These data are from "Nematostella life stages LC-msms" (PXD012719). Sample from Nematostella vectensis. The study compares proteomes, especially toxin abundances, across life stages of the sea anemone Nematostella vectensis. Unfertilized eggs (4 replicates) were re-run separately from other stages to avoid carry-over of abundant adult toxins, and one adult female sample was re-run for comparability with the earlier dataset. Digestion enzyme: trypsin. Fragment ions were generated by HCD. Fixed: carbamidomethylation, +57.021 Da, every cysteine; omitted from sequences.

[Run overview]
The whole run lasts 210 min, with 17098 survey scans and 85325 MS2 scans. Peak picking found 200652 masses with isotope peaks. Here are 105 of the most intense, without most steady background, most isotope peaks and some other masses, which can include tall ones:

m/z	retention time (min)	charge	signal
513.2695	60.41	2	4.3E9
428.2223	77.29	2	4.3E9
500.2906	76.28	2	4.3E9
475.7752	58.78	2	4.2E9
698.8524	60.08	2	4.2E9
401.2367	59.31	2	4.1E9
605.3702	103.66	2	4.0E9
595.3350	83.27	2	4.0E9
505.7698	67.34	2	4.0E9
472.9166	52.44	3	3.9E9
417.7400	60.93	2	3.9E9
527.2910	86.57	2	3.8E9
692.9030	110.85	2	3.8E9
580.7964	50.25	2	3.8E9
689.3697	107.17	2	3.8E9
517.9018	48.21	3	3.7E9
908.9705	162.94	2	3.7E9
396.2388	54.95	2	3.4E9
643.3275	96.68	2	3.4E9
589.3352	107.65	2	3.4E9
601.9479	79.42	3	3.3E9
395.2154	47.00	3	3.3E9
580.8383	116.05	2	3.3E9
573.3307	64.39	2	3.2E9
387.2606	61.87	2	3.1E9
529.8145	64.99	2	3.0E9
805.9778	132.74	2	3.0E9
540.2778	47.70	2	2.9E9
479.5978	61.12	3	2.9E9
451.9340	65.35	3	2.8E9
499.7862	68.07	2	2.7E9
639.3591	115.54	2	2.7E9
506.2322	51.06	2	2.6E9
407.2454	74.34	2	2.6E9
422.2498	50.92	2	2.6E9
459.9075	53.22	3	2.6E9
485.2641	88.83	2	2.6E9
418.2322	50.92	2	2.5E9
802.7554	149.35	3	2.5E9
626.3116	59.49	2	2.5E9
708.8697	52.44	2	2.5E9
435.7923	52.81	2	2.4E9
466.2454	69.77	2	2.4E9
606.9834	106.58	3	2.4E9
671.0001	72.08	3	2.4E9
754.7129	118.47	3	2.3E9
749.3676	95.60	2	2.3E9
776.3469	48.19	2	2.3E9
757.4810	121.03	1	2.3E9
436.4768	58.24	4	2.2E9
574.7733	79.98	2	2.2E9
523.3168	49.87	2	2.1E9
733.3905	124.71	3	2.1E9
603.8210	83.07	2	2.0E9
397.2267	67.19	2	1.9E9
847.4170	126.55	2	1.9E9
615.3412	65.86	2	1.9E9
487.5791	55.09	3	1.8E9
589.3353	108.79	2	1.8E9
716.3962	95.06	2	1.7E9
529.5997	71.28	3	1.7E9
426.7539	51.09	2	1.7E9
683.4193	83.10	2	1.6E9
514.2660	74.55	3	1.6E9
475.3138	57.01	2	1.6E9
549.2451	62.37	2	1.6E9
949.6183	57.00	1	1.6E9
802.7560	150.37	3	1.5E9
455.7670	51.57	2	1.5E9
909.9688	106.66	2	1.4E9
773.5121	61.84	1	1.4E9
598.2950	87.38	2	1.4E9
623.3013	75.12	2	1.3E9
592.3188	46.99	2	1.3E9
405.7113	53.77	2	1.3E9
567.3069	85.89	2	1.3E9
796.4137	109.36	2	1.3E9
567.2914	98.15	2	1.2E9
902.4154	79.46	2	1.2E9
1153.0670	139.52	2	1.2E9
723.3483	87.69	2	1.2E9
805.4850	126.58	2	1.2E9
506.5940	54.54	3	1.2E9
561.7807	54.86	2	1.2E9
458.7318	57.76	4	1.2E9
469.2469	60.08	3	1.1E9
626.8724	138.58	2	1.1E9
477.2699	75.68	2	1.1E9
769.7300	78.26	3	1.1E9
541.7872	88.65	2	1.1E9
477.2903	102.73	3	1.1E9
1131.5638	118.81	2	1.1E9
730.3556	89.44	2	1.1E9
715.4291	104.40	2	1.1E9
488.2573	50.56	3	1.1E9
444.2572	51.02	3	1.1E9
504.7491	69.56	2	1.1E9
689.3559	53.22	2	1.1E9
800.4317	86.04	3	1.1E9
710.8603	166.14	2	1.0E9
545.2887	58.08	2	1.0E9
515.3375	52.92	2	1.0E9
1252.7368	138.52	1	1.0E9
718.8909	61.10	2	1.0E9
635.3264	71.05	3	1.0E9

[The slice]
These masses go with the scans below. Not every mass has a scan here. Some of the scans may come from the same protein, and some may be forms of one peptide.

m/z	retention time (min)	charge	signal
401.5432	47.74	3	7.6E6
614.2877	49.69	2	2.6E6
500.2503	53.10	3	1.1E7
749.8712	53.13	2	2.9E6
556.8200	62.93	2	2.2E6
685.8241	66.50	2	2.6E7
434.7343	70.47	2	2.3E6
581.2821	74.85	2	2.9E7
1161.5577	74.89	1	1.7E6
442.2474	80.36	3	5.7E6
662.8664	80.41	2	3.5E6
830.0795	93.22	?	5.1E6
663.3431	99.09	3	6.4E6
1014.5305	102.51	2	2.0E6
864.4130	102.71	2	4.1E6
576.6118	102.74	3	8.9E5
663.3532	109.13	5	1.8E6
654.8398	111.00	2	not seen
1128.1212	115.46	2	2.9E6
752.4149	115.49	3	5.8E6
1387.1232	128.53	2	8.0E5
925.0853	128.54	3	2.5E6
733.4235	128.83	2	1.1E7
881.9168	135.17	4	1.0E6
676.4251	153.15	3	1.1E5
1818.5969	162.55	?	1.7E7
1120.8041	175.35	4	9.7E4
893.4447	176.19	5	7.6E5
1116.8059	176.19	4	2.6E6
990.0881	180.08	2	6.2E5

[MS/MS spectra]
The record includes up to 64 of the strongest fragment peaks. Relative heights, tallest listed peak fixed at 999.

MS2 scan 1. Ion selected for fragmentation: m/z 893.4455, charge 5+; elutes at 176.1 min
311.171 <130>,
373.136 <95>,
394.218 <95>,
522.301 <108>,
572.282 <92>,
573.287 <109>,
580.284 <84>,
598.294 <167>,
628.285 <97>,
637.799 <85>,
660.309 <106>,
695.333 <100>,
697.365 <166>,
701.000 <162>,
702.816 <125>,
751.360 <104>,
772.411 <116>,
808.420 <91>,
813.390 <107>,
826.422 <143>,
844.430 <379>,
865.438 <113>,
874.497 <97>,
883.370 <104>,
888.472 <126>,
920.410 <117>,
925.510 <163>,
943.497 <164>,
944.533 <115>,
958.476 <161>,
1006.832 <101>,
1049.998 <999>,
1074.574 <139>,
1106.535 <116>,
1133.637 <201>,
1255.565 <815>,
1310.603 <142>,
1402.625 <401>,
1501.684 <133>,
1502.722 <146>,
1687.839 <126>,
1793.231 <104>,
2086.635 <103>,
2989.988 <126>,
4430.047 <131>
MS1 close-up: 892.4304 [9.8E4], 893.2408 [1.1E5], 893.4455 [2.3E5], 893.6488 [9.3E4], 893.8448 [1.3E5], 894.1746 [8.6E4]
Peak identities: 1255.565: y10, 628.285: y10²⁺, 1402.625: y11, 1501.684: y12, 751.360: y12²⁺, 1049.998: y18²⁺, 1106.535: y19²⁺, 573.287: b6, 660.309: b7, 844.430: b9, 943.497: b10, 826.422: b9-H2O, 925.510: b10-H2O, 311.171: internal-PAAA, 373.136: internal-DQE, 598.294: internal-PAAATW
Peptide call: GTTAELSALVVQYVNFADQELLPAAATWVFPTYGMMQYHK at M+2, probability 55%
From: Elongation factor 1-gamma (NEMVEDRAFT_v1g178546, A7RIW1), if the peptide is right

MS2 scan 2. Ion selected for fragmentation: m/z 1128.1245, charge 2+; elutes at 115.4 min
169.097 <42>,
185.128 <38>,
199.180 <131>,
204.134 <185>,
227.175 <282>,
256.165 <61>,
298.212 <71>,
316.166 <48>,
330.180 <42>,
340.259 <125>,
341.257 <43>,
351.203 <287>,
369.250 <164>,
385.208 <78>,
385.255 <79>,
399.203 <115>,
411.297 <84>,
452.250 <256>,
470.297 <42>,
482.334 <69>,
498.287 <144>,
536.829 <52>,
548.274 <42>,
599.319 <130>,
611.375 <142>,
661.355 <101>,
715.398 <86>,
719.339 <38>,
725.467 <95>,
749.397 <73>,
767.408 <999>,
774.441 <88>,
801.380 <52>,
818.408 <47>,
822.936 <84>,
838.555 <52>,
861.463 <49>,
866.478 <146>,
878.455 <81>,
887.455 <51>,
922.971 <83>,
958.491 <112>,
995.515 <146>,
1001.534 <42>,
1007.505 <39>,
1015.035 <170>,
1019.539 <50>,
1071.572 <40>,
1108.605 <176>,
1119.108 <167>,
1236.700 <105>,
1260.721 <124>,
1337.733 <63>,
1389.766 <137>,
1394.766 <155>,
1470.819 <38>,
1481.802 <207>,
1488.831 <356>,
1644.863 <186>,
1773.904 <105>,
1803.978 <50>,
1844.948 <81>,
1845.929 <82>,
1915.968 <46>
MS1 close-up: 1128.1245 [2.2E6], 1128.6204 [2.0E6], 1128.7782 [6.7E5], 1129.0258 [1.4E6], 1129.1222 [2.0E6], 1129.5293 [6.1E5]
Peak identities: 204.134: y2, 351.203: y3, 452.250: y4, 599.319: y5, 767.408: y7, 866.478: y8, 995.515: y9, 1108.605: y10, 1236.700: y11, 1337.733: y12, 1394.766: y13, 1481.802: y14, 1644.863: y15, 822.936: y15²⁺, 1773.904: y16, 887.455: y16²⁺, 1844.948: y17, 922.971: y17²⁺, 1915.968: y18, 958.491: y18²⁺, 1015.035: y19²⁺, 1071.572: y20²⁺, 227.175: b2, 340.259: b3, 411.297: b4, 482.334: b5, 611.375: b6, 774.441: b7, 861.463: b8, 1019.539: b10, 1260.721: b12, 1389.766: b13, 1488.831: b14, 1803.978: b17, 749.397: y7-H2O, 878.455: y16-H2O²⁺, 1001.534: b10-H2O, 1470.819: b14-H2O, 199.180: a2, 1119.108: parent-H2O²⁺, 169.097: internal-PA, 185.128: internal-IA, 256.165: internal-IAA, 298.212: internal-LIA, 316.166: internal-PAF, 369.250: internal-LIAA, 385.208: internal-IAAE, 470.297: internal-KIEV
Peptide call: ILIAAEYSGTKIEVPAFTFGK, probability 99%
From: Elongation factor 1-gamma (NEMVEDRAFT_v1g178546, A7RIW1)

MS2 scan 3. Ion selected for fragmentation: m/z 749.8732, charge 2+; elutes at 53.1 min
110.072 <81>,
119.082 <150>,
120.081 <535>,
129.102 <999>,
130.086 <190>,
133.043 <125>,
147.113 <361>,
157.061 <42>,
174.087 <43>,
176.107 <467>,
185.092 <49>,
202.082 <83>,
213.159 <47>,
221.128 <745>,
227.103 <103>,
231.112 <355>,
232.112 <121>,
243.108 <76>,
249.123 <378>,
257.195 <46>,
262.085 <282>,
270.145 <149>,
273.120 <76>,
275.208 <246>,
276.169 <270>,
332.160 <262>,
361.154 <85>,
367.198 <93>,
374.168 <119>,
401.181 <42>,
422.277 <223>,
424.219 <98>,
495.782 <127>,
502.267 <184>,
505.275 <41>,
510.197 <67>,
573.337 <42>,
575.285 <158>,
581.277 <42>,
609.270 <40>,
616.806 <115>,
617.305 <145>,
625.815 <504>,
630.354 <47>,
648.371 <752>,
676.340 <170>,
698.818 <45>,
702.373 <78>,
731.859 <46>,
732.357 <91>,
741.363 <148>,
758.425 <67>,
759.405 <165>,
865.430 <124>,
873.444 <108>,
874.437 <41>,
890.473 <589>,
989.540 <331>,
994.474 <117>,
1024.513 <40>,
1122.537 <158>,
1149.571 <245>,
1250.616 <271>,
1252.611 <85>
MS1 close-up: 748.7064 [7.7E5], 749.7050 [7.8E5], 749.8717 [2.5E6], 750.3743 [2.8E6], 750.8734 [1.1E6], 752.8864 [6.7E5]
Peak identities: 147.113: y1, 275.208: y2, 422.277: y3, 648.371: y5, 890.473: y7, 989.540: y8, 1149.571: y9, 575.285: y9²⁺, 1250.616: y10, 625.815: y10²⁺, 676.340: y11²⁺, 249.123: b2, 510.197: b4, 609.270: b5, 129.102: y1-H2O, 130.086: y1-NH3, 257.195: y2-H2O, 630.354: y5-H2O, 758.425: y6-H2O, 759.405: y6-NH3, 873.444: y7-NH3, 616.806: y10-H2O²⁺, 617.305: y10-NH3²⁺, 231.112: b2-H2O, 332.160: b3-H2O, 221.128: a2, 581.277: a5, 741.363: parent-NH3²⁺, 227.103: internal-PE, 243.108: internal-NQ, 262.085: internal-TC, 276.169: internal-FK, 361.154: internal-TCV, 374.168: internal-PEF, 502.267: internal-PEFK, 120.081: imm. F, 133.043: imm. C(cam)
Peptide call: FTTCVNQPEFKK, probability 99%
From: Elongation factor 1-gamma (NEMVEDRAFT_v1g178546, A7RIW1)

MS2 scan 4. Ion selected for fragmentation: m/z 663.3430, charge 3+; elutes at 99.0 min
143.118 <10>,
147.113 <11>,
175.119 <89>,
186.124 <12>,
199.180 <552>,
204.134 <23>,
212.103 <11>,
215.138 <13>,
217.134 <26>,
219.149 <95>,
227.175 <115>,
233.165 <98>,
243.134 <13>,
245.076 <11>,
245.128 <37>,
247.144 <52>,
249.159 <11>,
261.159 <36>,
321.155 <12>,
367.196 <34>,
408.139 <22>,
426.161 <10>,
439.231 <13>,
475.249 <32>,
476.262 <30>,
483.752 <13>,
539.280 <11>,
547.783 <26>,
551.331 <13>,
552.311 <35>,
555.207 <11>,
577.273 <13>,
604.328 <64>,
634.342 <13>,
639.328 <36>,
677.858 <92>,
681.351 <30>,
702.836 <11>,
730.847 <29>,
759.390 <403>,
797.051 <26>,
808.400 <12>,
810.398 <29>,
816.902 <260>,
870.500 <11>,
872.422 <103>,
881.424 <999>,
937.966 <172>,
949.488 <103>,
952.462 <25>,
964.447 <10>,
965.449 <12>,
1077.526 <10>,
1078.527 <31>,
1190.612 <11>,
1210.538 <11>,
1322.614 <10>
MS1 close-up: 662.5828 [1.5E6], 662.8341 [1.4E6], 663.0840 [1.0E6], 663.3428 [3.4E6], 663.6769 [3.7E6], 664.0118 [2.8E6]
Peak identities: 175.119: y1, 439.231: y3, 552.311: y4, 681.351: y5, 810.398: y6, 483.752: y7²⁺, 547.783: y8²⁺, 604.328: y9²⁺, 677.858: y10²⁺, 759.390: y11²⁺, 816.902: y12²⁺, 881.424: y13²⁺, 937.966: y14²⁺, 227.175: b2, 321.155: y2-NH3, 1077.526: y8-NH3, 1190.612: y9-NH3, 872.422: y13-H2O²⁺, 199.180: a2, 215.138: internal-LT, 233.165: internal-FI-CO, 243.134: internal-IE, 245.076: internal-ED, 261.159: internal-FI, 408.139: internal-EDY, 555.207: internal-EDYF
Peptide call: LIEDYFIQREELTYR, probability 99%
From: Elongation factor 1-gamma (NEMVEDRAFT_v1g178546, A7RIW1)

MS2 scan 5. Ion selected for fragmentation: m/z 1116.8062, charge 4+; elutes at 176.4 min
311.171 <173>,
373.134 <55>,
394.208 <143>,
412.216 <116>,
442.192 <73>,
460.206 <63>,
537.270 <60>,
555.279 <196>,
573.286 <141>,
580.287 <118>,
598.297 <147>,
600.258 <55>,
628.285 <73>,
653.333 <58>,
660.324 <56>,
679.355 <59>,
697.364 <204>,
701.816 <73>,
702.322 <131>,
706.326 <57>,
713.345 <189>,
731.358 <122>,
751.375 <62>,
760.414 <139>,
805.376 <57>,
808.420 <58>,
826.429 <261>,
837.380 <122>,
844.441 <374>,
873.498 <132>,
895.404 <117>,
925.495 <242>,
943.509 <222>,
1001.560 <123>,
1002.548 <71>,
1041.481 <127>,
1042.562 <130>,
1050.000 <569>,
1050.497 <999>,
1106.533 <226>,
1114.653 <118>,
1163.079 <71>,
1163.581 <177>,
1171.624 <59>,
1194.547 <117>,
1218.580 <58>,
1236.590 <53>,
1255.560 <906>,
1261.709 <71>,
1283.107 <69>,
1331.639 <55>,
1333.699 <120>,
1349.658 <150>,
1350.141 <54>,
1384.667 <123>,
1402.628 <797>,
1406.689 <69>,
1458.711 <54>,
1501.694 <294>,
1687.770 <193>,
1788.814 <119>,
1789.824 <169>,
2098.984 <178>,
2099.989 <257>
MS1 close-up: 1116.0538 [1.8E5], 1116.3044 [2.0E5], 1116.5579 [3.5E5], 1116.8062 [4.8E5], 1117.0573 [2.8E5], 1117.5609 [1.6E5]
Peak identities: 706.326: y5, 837.380: y6, 1255.560: y10, 628.285: y10²⁺, 1402.628: y11, 701.816: y11²⁺, 1501.694: y12, 1687.770: y13, 1788.814: y14, 2098.984: y18, 1050.000: y18²⁺, 1106.533: y19²⁺, 1163.079: y20²⁺, 1384.667: y24²⁺, 460.206: b5, 573.286: b6, 660.324: b7, 731.358: b8, 844.441: b9, 943.509: b10, 1042.562: b11, 1333.699: b13, 1041.481: y18-NH3²⁺, 1218.580: y21-H2O²⁺, 1283.107: y22-NH3²⁺, 442.192: b5-H2O, 555.279: b6-H2O, 713.345: b8-H2O, 826.429: b9-H2O, 925.495: b10-H2O, 311.171: internal-PAAA, 373.134: internal-DQE, 412.216: internal-PAAAT, 598.297: internal-PAAATW, 702.322: y11²⁺ isotope, 1050.497: y18²⁺ isotope, 1163.581: y20²⁺ isotope, 1789.824: y14 isotope, 2099.989: y18 isotope
Peptide call: GTTAELSALVVQYVNFADQELLPAAATWVFPTYGMMQYHK at M+3, probability 85%
From: Elongation factor 1-gamma (NEMVEDRAFT_v1g178546, A7RIW1)

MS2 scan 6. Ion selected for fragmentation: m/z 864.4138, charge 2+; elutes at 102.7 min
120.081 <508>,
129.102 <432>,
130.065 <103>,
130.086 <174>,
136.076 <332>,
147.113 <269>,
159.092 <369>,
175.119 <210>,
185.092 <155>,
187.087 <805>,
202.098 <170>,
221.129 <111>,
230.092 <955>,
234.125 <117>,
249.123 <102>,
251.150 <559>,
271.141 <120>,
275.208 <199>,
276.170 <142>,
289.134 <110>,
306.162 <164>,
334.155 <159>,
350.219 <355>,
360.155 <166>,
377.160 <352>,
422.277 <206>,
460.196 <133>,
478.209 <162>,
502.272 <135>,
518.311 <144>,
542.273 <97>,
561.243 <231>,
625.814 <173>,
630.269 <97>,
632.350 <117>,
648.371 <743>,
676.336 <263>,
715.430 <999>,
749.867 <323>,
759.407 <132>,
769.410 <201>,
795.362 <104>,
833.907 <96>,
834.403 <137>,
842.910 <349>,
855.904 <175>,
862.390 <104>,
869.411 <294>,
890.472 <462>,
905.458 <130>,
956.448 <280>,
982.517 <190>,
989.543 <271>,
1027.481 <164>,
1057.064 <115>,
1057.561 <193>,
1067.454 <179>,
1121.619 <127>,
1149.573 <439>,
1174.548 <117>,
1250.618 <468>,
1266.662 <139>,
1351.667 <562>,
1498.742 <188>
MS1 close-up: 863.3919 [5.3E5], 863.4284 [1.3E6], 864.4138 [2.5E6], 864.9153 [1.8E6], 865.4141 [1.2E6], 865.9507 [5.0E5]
Compared with scan 3, the neutral mass is about 229.08 Da heavier. Shared peaks include scan 3's y3, y5, y7, y8, y9, y10, y10²⁺ and y11²⁺. Shifted by that mass: that scan's b2 to 478.209 (b3 here).
Peak identities: 147.113: y1, 275.208: y2, 422.277: y3, 648.371: y5, 890.472: y7, 989.543: y8, 1149.573: y9, 1250.618: y10, 625.814: y10²⁺, 1351.667: y11, 676.336: y11²⁺, 1498.742: y12, 749.867: y12²⁺, 230.092: b1, 377.160: b2, 478.209: b3, 129.102: y1-H2O, 130.086: y1-NH3, 759.407: y6-NH3, 460.196: b3-H2O, 561.243: b4-H2O, 202.098: a1, 855.904: parent-NH3²⁺, 221.129: internal-FT-CO, 249.123: internal-FT, 276.170: internal-FK, 120.081: imm. F, 159.092: imm. W
Peptide call: [Carbamyl]-WFTTCVNQPEFKK, probability 85%
From: Elongation factor 1-gamma (NEMVEDRAFT_v1g178546, A7RIW1)

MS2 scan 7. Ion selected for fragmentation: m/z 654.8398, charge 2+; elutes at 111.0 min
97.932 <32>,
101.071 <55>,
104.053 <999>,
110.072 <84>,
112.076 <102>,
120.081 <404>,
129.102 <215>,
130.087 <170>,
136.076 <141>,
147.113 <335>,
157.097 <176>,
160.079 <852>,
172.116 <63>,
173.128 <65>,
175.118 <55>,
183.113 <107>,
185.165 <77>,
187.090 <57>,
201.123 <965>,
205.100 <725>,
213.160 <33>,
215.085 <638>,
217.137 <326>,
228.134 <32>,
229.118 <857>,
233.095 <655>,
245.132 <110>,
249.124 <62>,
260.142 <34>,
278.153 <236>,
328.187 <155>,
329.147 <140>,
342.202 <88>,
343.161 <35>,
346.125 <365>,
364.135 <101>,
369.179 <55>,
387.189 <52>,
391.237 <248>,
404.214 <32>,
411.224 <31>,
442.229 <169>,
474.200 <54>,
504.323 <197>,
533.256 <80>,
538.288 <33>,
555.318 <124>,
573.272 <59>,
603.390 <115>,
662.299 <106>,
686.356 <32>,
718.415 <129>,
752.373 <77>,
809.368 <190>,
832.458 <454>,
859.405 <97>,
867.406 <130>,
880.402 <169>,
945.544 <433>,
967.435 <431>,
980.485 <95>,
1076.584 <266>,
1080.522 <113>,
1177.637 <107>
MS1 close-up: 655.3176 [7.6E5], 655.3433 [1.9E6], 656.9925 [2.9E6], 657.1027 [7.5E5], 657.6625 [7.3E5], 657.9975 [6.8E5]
Peak identities: 147.113: y1, 278.153: y2, 391.237: y3, 504.323: y4, 603.390: y5, 718.415: y6, 832.458: y7, 945.544: y8, 1076.584: y9, 1177.637: y10, 233.095: b2, 364.135: b3, 129.102: y1-H2O, 130.087: y1-NH3, 260.142: y2-H2O, 215.085: b2-H2O, 346.125: b3-H2O, 205.100: a2, 185.165: internal-VL-CO, 213.160: internal-VL, 217.137: internal-ML-CO, 228.134: internal-LN, 245.132: internal-ML, 328.187: internal-DVL, 329.147: internal-NDV, 343.161: internal-LND, 442.229: internal-LNDV, 474.200: internal-MLND, 104.053: imm. M
Peptide call: MTMLNDVLLMK, probability 99%
From: Elongation factor 1-gamma (NEMVEDRAFT_v1g178546, A7RIW1)

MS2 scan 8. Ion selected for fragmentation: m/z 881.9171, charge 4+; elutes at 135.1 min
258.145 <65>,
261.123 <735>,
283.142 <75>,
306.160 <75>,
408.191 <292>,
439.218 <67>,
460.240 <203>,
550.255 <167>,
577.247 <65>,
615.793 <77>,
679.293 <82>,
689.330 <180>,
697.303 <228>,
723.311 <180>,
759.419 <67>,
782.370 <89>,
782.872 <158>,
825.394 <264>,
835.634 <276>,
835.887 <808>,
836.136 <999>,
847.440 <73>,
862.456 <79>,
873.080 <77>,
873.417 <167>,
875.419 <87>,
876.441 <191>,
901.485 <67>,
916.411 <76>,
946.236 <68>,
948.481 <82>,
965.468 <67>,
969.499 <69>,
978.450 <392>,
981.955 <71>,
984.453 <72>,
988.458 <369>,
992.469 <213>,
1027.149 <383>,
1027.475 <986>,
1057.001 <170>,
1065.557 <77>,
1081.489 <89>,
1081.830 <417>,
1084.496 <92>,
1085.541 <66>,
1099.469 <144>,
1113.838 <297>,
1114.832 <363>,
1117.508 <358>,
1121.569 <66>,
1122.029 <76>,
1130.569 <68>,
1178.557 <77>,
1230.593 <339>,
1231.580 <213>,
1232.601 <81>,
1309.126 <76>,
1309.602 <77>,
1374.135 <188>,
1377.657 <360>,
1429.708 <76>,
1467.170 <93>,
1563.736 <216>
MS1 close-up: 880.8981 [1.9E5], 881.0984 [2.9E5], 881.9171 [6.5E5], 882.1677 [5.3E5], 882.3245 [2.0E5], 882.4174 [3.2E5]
Peak identities: 439.218: y3, 697.303: y5, 825.394: y6, 988.458: y7, 1117.508: y8, 1230.593: y9, 615.793: y9²⁺, 1377.657: y10, 689.330: y10²⁺, 1563.736: y11, 782.370: y11²⁺, 992.469: y15²⁺, 1057.001: y16²⁺, 1178.557: y18²⁺, 1309.126: y20²⁺, 873.080: y20³⁺, 1027.149: y23³⁺, 1081.489: y24³⁺, 1113.838: y25³⁺, 835.634: y25⁴⁺, 258.145: y2-H2O, 550.255: y4-H2O, 679.293: y5-H2O, 873.417: y13-H2O²⁺, 408.191: internal-PYF, 723.311: internal-PYFWE, 782.872: y11²⁺ isotope, 835.887: y25⁴⁺ isotope, 836.136: y25⁴⁺ 2nd isotope, 1027.475: y23³⁺ isotope, 1081.830: y24³⁺ isotope
Peptide call: AIPYFWENFDKEGYSLWFLEYKEEYEK at M+1, probability 70% / AIPYFWEN[Deamidated]FDKEGYSLWFLEYKEEYEK, probability 25%
Either deamidation, or the instrument picked a heavier isotope.
From: Elongation factor 1-gamma (NEMVEDRAFT_v1g178546, A7RIW1)

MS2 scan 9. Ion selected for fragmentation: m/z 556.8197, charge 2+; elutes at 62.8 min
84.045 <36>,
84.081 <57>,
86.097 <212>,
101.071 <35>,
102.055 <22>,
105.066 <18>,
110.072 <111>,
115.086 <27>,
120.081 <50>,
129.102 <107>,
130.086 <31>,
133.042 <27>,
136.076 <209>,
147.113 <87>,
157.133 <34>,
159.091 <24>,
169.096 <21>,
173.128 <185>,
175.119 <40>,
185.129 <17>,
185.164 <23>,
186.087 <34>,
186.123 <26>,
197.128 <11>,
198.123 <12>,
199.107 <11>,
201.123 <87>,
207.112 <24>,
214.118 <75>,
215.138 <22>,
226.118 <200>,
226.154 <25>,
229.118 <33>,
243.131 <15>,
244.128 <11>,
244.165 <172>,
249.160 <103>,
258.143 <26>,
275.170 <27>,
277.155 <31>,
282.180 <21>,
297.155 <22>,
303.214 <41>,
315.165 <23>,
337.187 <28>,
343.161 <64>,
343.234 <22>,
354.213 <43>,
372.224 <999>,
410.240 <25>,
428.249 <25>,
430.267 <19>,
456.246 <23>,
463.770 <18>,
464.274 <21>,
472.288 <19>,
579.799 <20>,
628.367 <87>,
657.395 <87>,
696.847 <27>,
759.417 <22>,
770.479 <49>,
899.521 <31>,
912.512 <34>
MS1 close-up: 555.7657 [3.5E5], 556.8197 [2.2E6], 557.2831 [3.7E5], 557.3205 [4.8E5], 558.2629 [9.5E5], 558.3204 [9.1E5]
Peak identities: 147.113: y1, 244.165: y2, 343.234: y3, 430.267: y4, 657.395: y6, 770.479: y7, 899.521: y8, 214.118: b3, 343.161: b4, 456.246: b5, 129.102: y1-H2O, 130.086: y1-NH3, 226.154: y2-H2O, 186.123: a3, 315.165: a4, 428.249: a5, 84.045: imm. E-H2O, 84.081: imm. K-NH3, 86.097: imm. L/I, 101.071: imm. Q, 102.055: imm. E
Peptide call: GGVEIVQSVPK, probability 99%
From: Luciferin 4-monooxygenase (NEMVEDRAFT_v1g234286, A7RP51)

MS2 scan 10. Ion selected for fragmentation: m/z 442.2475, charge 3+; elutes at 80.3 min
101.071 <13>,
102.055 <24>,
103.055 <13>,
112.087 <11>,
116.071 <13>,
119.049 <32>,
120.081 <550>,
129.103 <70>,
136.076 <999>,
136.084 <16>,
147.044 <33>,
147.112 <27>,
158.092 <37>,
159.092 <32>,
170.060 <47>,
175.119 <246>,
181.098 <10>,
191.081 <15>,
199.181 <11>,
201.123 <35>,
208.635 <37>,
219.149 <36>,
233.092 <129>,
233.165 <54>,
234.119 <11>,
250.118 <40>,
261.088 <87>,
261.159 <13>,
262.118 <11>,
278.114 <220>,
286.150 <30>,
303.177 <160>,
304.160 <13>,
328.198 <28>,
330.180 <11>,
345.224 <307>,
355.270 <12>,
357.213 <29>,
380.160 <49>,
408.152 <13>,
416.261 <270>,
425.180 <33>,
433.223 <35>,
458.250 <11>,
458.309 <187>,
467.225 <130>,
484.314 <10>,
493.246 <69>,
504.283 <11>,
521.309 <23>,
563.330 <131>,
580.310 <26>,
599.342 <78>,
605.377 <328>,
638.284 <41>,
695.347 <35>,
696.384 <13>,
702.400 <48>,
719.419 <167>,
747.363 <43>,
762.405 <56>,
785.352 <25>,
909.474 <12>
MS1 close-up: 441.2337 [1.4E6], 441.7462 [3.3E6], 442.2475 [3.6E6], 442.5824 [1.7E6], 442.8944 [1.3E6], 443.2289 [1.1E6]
Peak identities: 175.119: y1, 303.177: y2, 416.261: y3, 208.635: y3²⁺, 563.330: y4, 355.270: b3, 484.314: b4, 599.342: b5, 762.405: b6, 909.474: b7, 158.092: y1-NH3, 286.150: y2-NH3, 233.165: internal-FI-CO, 261.159: internal-FI, 101.071: imm. Q, 102.055: imm. E, 112.087: imm. R-NH3, 120.081: imm. F, 136.076: imm. Y
Peptide call: KLIEDYFIQR, probability 99%
From: Elongation factor 1-gamma (NEMVEDRAFT_v1g178546, A7RIW1)

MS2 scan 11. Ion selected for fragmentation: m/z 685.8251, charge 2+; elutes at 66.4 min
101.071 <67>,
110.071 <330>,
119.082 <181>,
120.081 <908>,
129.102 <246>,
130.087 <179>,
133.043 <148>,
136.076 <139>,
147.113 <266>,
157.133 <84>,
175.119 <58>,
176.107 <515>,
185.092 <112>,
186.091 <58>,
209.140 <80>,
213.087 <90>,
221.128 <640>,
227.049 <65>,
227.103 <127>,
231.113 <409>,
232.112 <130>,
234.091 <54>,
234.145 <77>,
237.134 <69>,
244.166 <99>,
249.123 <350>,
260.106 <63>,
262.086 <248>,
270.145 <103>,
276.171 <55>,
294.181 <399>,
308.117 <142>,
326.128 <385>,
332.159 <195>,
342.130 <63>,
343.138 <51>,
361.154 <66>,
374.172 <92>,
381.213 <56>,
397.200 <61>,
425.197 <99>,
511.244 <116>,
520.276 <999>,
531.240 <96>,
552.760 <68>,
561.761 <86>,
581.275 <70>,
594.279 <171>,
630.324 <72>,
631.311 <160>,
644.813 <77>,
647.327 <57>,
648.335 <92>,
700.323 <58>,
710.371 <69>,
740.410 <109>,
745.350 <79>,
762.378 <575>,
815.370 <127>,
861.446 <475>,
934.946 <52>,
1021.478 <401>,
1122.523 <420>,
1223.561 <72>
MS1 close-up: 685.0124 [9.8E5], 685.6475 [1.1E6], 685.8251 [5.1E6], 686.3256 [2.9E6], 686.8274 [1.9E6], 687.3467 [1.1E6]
Relative to scan 3, the neutral mass is about 128.10 Da lighter. Recurring here: that scan's b2 and y1. Shifted by that mass: that scan's y3 to 294.181 (y2 here), y5 to 520.276 (y4 here), y7 to 762.378 (y6 here), y8 to 861.446 (y7 here), y9 to 1021.478 (y8 here).
Peak identities: 147.113: y1, 294.181: y2, 520.276: y4, 648.335: y5, 762.378: y6, 861.446: y7, 1021.478: y8, 511.244: y8²⁺, 1122.523: y9, 561.761: y9²⁺, 1223.561: y10, 249.123: b2, 129.102: y1-H2O, 130.087: y1-NH3, 276.171: y2-H2O, 630.324: y5-H2O, 631.311: y5-NH3, 745.350: y6-NH3, 552.760: y9-H2O²⁺, 231.113: b2-H2O, 332.159: b3-H2O, 221.128: a2, 227.103: internal-PE, 232.112: internal-CV-CO, 234.091: internal-TC-CO, 260.106: internal-CV, 262.086: internal-TC, 361.154: internal-TCV, 374.172: internal-PEF, 101.071: imm. Q, 120.081: imm. F, 133.043: imm. C(cam)
Peptide call: FTTCVNQPEFK, probability 99%
From: Elongation factor 1-gamma (NEMVEDRAFT_v1g178546, A7RIW1)

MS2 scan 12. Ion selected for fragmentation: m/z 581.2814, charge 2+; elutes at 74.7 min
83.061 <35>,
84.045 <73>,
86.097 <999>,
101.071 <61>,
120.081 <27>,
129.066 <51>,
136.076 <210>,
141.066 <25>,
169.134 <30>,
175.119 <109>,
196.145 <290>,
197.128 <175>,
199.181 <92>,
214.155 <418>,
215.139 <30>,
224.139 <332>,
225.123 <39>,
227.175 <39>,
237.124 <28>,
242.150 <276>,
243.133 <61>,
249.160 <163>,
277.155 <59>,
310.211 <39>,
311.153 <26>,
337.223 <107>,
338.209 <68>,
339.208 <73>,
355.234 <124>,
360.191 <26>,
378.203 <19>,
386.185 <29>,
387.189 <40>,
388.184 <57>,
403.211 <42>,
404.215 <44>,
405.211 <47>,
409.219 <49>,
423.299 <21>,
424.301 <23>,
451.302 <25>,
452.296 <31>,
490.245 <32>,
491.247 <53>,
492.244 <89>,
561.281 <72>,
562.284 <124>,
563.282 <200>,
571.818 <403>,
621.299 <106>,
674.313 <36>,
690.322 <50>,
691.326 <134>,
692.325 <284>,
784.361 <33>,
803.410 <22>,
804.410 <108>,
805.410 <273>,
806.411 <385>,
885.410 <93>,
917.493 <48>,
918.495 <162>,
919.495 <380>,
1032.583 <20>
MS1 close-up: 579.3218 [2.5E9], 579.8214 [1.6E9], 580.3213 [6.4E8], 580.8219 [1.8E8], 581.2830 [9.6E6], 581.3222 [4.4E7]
Peak identities: 175.119: y1, 409.219: y3, 621.299: y5, 311.153: y5²⁺, 784.361: y6, 885.410: y7, 277.155: b2, 378.203: b3, 360.191: b3-H2O, 249.160: a2, 86.097: imm. L/I, 120.081: imm. F, 136.076: imm. Y
Peptide call: LYTYPDSFR, probability 99%
From: Elongation factor 1-gamma (NEMVEDRAFT_v1g178546, A7RIW1)

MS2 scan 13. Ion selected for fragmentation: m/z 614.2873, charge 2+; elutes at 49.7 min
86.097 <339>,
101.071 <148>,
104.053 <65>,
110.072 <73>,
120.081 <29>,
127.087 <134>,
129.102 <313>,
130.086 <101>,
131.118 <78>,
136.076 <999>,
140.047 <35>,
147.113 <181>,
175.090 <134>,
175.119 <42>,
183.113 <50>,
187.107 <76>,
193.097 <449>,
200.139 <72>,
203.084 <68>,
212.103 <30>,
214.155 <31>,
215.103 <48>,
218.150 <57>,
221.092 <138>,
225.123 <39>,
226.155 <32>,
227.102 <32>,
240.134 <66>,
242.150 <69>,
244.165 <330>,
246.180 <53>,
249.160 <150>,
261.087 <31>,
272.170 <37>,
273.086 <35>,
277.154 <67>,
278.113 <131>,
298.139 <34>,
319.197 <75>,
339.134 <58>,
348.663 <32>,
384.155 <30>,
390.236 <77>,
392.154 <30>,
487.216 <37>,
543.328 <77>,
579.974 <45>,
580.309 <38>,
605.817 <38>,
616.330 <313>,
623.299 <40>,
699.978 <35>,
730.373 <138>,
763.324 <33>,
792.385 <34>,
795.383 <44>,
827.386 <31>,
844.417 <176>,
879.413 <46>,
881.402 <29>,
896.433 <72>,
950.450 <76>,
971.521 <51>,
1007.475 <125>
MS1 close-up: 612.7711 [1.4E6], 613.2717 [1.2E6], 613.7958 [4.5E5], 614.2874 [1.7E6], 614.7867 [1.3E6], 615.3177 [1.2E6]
Peak identities: 147.113: y1, 218.150: y2, 319.197: y3, 390.236: y4, 616.330: y6, 730.373: y7, 844.417: y8, 1007.475: y9, 221.092: b2, 384.155: b3, 129.102: y1-H2O, 130.086: y1-NH3, 200.139: y2-H2O, 827.386: y8-NH3, 203.084: b2-H2O, 193.097: a2, 212.103: internal-NP, 227.102: internal-PE, 278.113: internal-YN, 298.139: internal-PEA, 392.154: internal-YNN, 136.076: imm. Y
Peptide call: GYYNNPEATAK, probability 99%
From: Luciferin 4-monooxygenase (NEMVEDRAFT_v1g234286, A7RP51)

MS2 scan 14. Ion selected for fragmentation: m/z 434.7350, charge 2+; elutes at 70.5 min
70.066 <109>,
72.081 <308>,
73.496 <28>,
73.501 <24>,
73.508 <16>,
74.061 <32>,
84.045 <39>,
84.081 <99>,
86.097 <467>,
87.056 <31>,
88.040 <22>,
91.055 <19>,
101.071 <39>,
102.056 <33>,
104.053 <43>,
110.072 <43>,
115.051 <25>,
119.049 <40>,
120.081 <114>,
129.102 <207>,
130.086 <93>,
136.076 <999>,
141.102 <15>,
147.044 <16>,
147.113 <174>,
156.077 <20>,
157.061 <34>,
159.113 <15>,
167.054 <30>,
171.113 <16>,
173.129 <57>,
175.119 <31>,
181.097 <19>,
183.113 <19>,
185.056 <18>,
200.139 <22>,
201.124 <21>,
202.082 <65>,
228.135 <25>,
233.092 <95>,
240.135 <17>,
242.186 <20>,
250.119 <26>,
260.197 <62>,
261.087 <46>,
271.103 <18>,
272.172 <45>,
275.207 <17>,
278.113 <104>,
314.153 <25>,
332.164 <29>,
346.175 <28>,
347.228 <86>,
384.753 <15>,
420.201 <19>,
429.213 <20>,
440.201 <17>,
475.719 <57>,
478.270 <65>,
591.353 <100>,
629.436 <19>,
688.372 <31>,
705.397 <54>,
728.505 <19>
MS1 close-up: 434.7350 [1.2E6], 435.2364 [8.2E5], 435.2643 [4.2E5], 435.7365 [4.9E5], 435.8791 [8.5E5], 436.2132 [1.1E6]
Peak identities: 147.113: y1, 260.197: y2, 347.228: y3, 478.270: y4, 591.353: y5, 705.397: y6, 278.113: b2, 129.102: y1-H2O, 130.086: y1-NH3, 242.186: y2-H2O, 688.372: y6-NH3, 261.087: b2-NH3, 250.119: a2, 173.129: internal-SI-CO, 183.113: internal-SI-H2O, 200.139: internal-NL-CO, 201.124: internal-SI, 228.135: internal-NL, 314.153: internal-LMS-H2O, 332.164: internal-LMS, 84.081: imm. K-NH3, 86.097: imm. L/I, 87.056: imm. N, 104.053: imm. M, 136.076: imm. Y
Peptide call: YNLMSIK, probability 99%
From: Luciferin 4-monooxygenase (NEMVEDRAFT_v1g234286, A7RP51)

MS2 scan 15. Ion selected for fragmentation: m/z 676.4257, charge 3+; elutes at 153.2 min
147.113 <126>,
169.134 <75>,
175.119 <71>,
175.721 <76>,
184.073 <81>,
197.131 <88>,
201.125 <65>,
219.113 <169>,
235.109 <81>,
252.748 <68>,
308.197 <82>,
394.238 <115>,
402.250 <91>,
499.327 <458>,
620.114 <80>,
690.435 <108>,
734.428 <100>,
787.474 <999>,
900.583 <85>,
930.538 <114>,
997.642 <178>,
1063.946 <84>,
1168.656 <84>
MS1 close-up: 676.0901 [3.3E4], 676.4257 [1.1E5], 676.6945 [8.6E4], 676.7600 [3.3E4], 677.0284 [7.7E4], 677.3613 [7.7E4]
Peak identities: 147.113: y1, 900.583: y8, 997.642: y9, 499.327: y9²⁺, 734.428: b6, 930.538: b8, 201.125: y2-NH3, 308.197: internal-PPI
Peptide call: FKITMLPVVPPIVLFLAK at M+1, probability 90%
From: Luciferin 4-monooxygenase (NEMVEDRAFT_v1g234286, A7RP51)

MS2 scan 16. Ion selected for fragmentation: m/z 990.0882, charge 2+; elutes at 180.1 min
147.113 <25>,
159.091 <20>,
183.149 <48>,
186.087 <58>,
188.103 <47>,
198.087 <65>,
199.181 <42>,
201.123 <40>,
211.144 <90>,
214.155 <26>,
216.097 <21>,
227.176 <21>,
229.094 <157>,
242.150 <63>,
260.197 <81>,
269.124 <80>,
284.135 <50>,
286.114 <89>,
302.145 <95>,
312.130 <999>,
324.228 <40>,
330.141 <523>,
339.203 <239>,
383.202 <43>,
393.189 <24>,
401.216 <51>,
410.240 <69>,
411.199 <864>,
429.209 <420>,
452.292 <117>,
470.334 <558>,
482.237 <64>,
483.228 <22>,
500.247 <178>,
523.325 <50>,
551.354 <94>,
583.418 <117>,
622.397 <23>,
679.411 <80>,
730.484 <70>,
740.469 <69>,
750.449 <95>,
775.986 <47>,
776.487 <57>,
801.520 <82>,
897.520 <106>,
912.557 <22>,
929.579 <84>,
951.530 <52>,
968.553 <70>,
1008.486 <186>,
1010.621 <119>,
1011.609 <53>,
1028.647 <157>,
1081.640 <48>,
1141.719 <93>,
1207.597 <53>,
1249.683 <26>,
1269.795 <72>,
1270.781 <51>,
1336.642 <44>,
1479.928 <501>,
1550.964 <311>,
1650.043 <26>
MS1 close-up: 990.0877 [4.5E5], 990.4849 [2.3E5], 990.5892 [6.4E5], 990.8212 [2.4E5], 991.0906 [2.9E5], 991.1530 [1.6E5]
Peak identities: nothing assigned
Peptide call: none found

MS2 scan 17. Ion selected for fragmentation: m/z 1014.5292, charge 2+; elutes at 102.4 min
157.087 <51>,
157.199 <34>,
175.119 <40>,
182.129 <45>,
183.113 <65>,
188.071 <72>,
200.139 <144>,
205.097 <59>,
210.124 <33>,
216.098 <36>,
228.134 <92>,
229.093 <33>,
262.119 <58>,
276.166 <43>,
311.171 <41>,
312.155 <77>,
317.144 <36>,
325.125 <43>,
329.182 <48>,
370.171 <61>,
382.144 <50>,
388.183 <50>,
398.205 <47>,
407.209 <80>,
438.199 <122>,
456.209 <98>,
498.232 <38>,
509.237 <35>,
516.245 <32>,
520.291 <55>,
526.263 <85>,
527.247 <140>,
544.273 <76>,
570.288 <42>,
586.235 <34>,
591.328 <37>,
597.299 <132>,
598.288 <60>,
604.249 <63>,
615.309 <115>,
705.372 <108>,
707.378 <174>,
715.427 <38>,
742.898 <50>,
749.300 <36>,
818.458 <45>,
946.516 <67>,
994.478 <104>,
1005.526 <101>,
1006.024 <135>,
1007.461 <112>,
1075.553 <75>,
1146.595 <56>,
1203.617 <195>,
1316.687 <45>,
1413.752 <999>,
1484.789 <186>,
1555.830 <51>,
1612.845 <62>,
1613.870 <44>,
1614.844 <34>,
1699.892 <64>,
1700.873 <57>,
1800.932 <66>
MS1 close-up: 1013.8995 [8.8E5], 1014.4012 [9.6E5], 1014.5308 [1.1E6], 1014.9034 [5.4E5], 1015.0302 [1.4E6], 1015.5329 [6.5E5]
Peak identities: 175.119: y1, 276.166: y2, 407.209: y3, 520.291: y4, 591.328: y5, 705.372: y6, 818.458: y7, 946.516: y8, 1075.553: y9, 1146.595: y10, 1203.617: y11, 1413.752: y13, 707.378: y13²⁺, 1484.789: y14, 742.898: y14²⁺, 1555.830: y15, 1612.845: y16, 1699.892: y17, 1800.932: y18, 228.134: b2, 329.182: b3, 544.273: b6, 615.309: b7, 210.124: b2-H2O, 311.171: b3-H2O, 312.155: b3-NH3, 398.205: b4-H2O, 456.209: b5-NH3, 526.263: b6-H2O, 527.247: b6-NH3, 597.299: b7-H2O, 598.288: b7-NH3, 200.139: a2, 1005.526: parent-H2O²⁺, 1006.024: parent-NH3²⁺, 216.098: internal-SGA, 317.144: internal-TSGA
Peptide call: QVTSGAAPLGAEQINALMTR, probability 99%
From: Luciferin 4-monooxygenase (NEMVEDRAFT_v1g234286, A7RP51)

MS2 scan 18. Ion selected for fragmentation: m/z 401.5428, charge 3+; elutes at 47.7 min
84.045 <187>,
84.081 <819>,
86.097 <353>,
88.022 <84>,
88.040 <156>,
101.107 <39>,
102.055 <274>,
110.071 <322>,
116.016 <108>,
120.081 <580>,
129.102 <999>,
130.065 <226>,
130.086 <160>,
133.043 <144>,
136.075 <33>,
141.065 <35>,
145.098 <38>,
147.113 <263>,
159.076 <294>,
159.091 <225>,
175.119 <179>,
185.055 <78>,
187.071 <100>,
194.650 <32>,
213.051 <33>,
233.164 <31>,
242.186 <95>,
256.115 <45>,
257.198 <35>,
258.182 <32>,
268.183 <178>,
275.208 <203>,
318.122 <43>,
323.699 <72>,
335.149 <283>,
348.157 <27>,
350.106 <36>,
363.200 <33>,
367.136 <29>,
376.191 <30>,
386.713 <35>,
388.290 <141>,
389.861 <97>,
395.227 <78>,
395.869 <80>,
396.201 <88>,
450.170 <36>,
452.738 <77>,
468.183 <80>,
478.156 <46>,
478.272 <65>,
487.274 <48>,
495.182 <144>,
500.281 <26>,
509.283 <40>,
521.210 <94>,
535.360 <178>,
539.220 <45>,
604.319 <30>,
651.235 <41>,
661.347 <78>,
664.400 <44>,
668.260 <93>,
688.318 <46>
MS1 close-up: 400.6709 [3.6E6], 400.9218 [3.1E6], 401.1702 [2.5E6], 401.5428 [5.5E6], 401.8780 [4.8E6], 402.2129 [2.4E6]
Peak identities: 147.113: y1, 275.208: y2, 388.290: y3, 194.650: y3²⁺, 535.360: y4, 268.183: y4²⁺, 664.400: y5, 487.274: y8²⁺, 363.200: y9³⁺, 367.136: b3, 468.183: b4, 539.220: b5, 668.260: b6, 129.102: y1-H2O, 130.086: y1-NH3, 257.198: y2-H2O, 258.182: y2-NH3, 323.699: y5-H2O²⁺, 478.272: y8-H2O²⁺, 213.051: b2-NH3, 350.106: b3-NH3, 450.170: b4-H2O, 521.210: b5-H2O, 651.235: b6-NH3, 88.040: a1, 395.869: parent-NH3³⁺, 348.157: internal-AEF, 84.045: imm. E-H2O, 84.081: imm. K-NH3, 86.097: imm. L/I, 101.107: imm. K, 102.055: imm. E, 110.071: imm. H, 120.081: imm. F, 396.201: parent-NH3³⁺ isotope
Peptide call: DNHTAEFLKK, probability 99%
From: Elongation factor 1-gamma (NEMVEDRAFT_v1g178546, A7RIW1)

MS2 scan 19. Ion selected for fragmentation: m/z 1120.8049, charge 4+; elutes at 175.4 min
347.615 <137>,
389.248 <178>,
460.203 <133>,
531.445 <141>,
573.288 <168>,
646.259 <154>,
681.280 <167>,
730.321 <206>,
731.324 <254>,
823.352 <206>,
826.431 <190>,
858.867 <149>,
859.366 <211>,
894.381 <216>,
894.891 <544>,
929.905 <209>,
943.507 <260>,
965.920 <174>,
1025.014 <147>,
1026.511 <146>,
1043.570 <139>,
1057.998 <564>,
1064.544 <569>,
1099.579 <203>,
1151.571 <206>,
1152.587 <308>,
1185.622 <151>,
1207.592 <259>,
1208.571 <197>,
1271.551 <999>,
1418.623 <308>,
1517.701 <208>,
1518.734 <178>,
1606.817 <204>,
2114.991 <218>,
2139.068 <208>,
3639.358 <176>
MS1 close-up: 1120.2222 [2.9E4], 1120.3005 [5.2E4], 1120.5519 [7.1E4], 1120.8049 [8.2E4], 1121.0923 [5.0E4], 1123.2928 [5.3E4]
Peak identities: 1271.551: y10, 1418.623: y11, 1517.701: y12, 2114.991: y18, 1057.998: y18²⁺, 460.203: b5, 573.288: b6, 943.507: b10, 929.905: y15-NH3²⁺, 826.431: b9-H2O
Peptide call: GTTAELSALVVQYVNFADQELLPAAATWVFPTYGM[Oxidation]MQYHK at M+3, probability 25% / GTTAELSALVVQYVNFADQELLPAAATWVFPTYGMM[Oxidation]QYHK at M+3, probability 20% / GTTAELSALVVQYVNFADQELLPAAATWVFP[Oxidation]TYGMMQYHK at M+3, probability 10%
The peaks do not settle the modification site.
From: Elongation factor 1-gamma (NEMVEDRAFT_v1g178546, A7RIW1), if the peptide is right

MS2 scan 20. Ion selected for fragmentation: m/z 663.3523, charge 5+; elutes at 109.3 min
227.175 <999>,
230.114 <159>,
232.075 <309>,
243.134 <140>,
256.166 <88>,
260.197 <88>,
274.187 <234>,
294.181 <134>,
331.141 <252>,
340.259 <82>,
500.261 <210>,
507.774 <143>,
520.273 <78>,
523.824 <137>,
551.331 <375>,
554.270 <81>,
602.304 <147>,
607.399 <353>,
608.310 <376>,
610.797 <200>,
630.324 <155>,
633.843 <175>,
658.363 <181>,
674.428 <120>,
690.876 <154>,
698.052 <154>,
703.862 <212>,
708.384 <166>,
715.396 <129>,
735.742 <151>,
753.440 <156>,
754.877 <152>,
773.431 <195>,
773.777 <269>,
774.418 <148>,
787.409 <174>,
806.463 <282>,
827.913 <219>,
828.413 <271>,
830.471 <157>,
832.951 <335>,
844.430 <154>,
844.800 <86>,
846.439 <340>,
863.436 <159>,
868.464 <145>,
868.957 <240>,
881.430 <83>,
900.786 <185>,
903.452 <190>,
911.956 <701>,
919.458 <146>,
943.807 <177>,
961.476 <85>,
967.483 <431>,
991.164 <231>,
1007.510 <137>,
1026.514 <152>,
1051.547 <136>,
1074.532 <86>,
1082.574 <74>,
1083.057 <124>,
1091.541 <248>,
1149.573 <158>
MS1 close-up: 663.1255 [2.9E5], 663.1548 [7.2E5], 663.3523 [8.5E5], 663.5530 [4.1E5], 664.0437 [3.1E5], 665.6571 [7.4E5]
Peak identities: 260.197: y2, 708.384: y6, 1074.532: y9, 630.324: y11²⁺, 703.862: y12²⁺, 827.913: y14²⁺, 863.436: y15²⁺, 911.956: y16²⁺, 608.310: y16³⁺, 961.476: y17²⁺, 1082.574: y19²⁺, 846.439: y23³⁺, 900.786: y24³⁺, 943.807: y25³⁺, 967.483: y26³⁺, 991.164: y27³⁺, 227.175: b2, 340.259: b3, 868.464: b24³⁺, 828.413: y7-NH3, 903.452: y16-NH3²⁺, 243.134: internal-IE, 256.166: internal-IAA
Peptide call: ILIAAEYSGTKIEVPAFTFGKDNHTAEFLK at M+2, probability 99%
From: Elongation factor 1-gamma (NEMVEDRAFT_v1g178546, A7RIW1)

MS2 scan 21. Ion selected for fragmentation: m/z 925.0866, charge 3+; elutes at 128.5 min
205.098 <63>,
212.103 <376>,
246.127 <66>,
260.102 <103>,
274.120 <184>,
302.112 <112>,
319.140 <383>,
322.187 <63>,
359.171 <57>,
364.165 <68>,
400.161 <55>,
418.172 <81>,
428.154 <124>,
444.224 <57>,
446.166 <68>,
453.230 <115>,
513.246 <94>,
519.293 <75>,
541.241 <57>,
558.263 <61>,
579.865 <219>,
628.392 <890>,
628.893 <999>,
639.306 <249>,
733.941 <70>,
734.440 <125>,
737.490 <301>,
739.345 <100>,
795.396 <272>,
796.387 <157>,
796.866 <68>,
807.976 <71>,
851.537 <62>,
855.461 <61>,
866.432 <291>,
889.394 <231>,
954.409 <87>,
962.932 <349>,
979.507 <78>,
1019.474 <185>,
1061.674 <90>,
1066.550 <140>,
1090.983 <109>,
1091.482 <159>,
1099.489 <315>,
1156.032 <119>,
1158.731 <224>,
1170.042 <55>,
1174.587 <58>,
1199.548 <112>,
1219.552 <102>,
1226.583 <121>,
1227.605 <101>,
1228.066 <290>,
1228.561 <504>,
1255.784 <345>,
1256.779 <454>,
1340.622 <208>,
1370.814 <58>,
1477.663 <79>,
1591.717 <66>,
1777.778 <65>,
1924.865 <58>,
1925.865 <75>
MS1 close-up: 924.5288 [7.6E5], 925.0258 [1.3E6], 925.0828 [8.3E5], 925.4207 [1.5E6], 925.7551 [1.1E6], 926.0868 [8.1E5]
Peak identities: 322.187: y2, 453.230: y3, 639.306: y4, 795.396: y6, 866.432: y7, 1066.550: y9, 1226.583: y10, 1340.622: y11, 739.345: y12²⁺, 1591.717: y13, 1777.778: y15, 889.394: y15²⁺, 1924.865: y16, 962.932: y16²⁺, 1019.474: y17²⁺, 1099.489: y18²⁺, 1156.032: y19²⁺, 1199.548: y20²⁺, 1228.066: y21²⁺, 319.140: b3, 954.409: b17²⁺, 1090.983: y18-NH3²⁺, 1219.552: y21-NH3²⁺, 302.112: b3-NH3, 446.166: b5-NH3, 558.263: b6-H2O, 205.098: internal-GF, 246.127: internal-IC-CO, 274.120: internal-IC, 418.172: internal-GSIC, 1091.482: y18-NH3²⁺ isotope, 1228.561: y21²⁺ isotope, 1925.865: y16 isotope
Peptide call: NGFGSICIFGENHNCSIAGVWMFR, probability 99%
From: Elongation factor 1-gamma (NEMVEDRAFT_v1g178546, A7RIW1)

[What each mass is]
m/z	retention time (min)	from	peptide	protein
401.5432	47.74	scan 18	DNHTAEFLKK	Elongation factor 1-gamma (A7RIW1)
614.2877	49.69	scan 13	GYYNNPEATAK	Luciferin 4-monooxygenase (A7RP51)
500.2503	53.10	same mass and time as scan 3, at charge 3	FTTCVNQPEFKK	Elongation factor 1-gamma (A7RIW1)
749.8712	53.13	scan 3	FTTCVNQPEFKK	Elongation factor 1-gamma (A7RIW1)
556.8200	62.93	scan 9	GGVEIVQSVPK	Luciferin 4-monooxygenase (A7RP51)
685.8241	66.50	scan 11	FTTCVNQPEFK	Elongation factor 1-gamma (A7RIW1)
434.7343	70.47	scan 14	YNLMSIK	Luciferin 4-monooxygenase (A7RP51)
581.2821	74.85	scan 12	LYTYPDSFR	Elongation factor 1-gamma (A7RIW1)
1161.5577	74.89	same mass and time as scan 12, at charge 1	LYTYPDSFR	Elongation factor 1-gamma (A7RIW1)
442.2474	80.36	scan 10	KLIEDYFIQR	Elongation factor 1-gamma (A7RIW1)
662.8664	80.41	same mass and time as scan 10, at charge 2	KLIEDYFIQR	Elongation factor 1-gamma (A7RIW1)
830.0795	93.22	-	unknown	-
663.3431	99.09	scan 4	LIEDYFIQREELTYR	Elongation factor 1-gamma (A7RIW1)
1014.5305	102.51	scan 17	QVTSGAAPLGAEQINALMTR	Luciferin 4-monooxygenase (A7RP51)
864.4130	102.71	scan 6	[Carbamyl]-WFTTCVNQPEFKK	Elongation factor 1-gamma (A7RIW1)
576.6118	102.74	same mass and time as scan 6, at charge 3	[Carbamyl]-WFTTCVNQPEFKK	Elongation factor 1-gamma (A7RIW1)
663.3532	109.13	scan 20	ILIAAEYSGTKIEVPAFTFGKDNHTAEFLK at M+2	Elongation factor 1-gamma (A7RIW1)
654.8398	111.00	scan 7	MTMLNDVLLMK	Elongation factor 1-gamma (A7RIW1)
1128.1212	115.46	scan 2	ILIAAEYSGTKIEVPAFTFGK	Elongation factor 1-gamma (A7RIW1)
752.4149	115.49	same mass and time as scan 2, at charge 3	ILIAAEYSGTKIEVPAFTFGK	Elongation factor 1-gamma (A7RIW1)
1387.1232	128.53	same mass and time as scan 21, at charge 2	NGFGSICIFGENHNCSIAGVWMFR	Elongation factor 1-gamma (A7RIW1)
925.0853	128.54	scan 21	NGFGSICIFGENHNCSIAGVWMFR	Elongation factor 1-gamma (A7RIW1)
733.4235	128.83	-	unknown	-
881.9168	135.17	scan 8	AIPYFWENFDKEGYSLWFLEYKEEYEK at M+1 (uncertain)	Elongation factor 1-gamma (A7RIW1)
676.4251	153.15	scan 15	FKITMLPVVPPIVLFLAK at M+1	Luciferin 4-monooxygenase (A7RP51)
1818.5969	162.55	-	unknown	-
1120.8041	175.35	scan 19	GTTAELSALVVQYVNFADQELLPAAATWVFPTYGM[Oxidation]MQYHK at M+3 (only a guess)	Elongation factor 1-gamma (A7RIW1), if the peptide is right
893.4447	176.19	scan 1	GTTAELSALVVQYVNFADQELLPAAATWVFPTYGMMQYHK at M+2 (uncertain)	Elongation factor 1-gamma (A7RIW1), if the peptide is right
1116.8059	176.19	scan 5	GTTAELSALVVQYVNFADQELLPAAATWVFPTYGMMQYHK at M+3	Elongation factor 1-gamma (A7RIW1)
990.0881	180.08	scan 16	unknown	-

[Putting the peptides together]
- Scans 2, 3, 4, 5, 6, 7, 8, 10, 11, 12, 18, 20 and 21: 13 peptides of Elongation factor 1-gamma (NEMVEDRAFT_v1g178546, A7RIW1). These scans cover residues 6-14, 18-48, 82-121, 135-145, 186-198, 292-318, 343-366 and 399-414 of its 425 residues. Scans 1 and 19 may belong here too.
- Scans 9, 13, 14, 15 and 17: 5 peptides of Luciferin 4-monooxygenase (NEMVEDRAFT_v1g234286, A7RP51). These scans cover residues 266-283, 290-316, 387-397 and 499-509 of its 534 residues.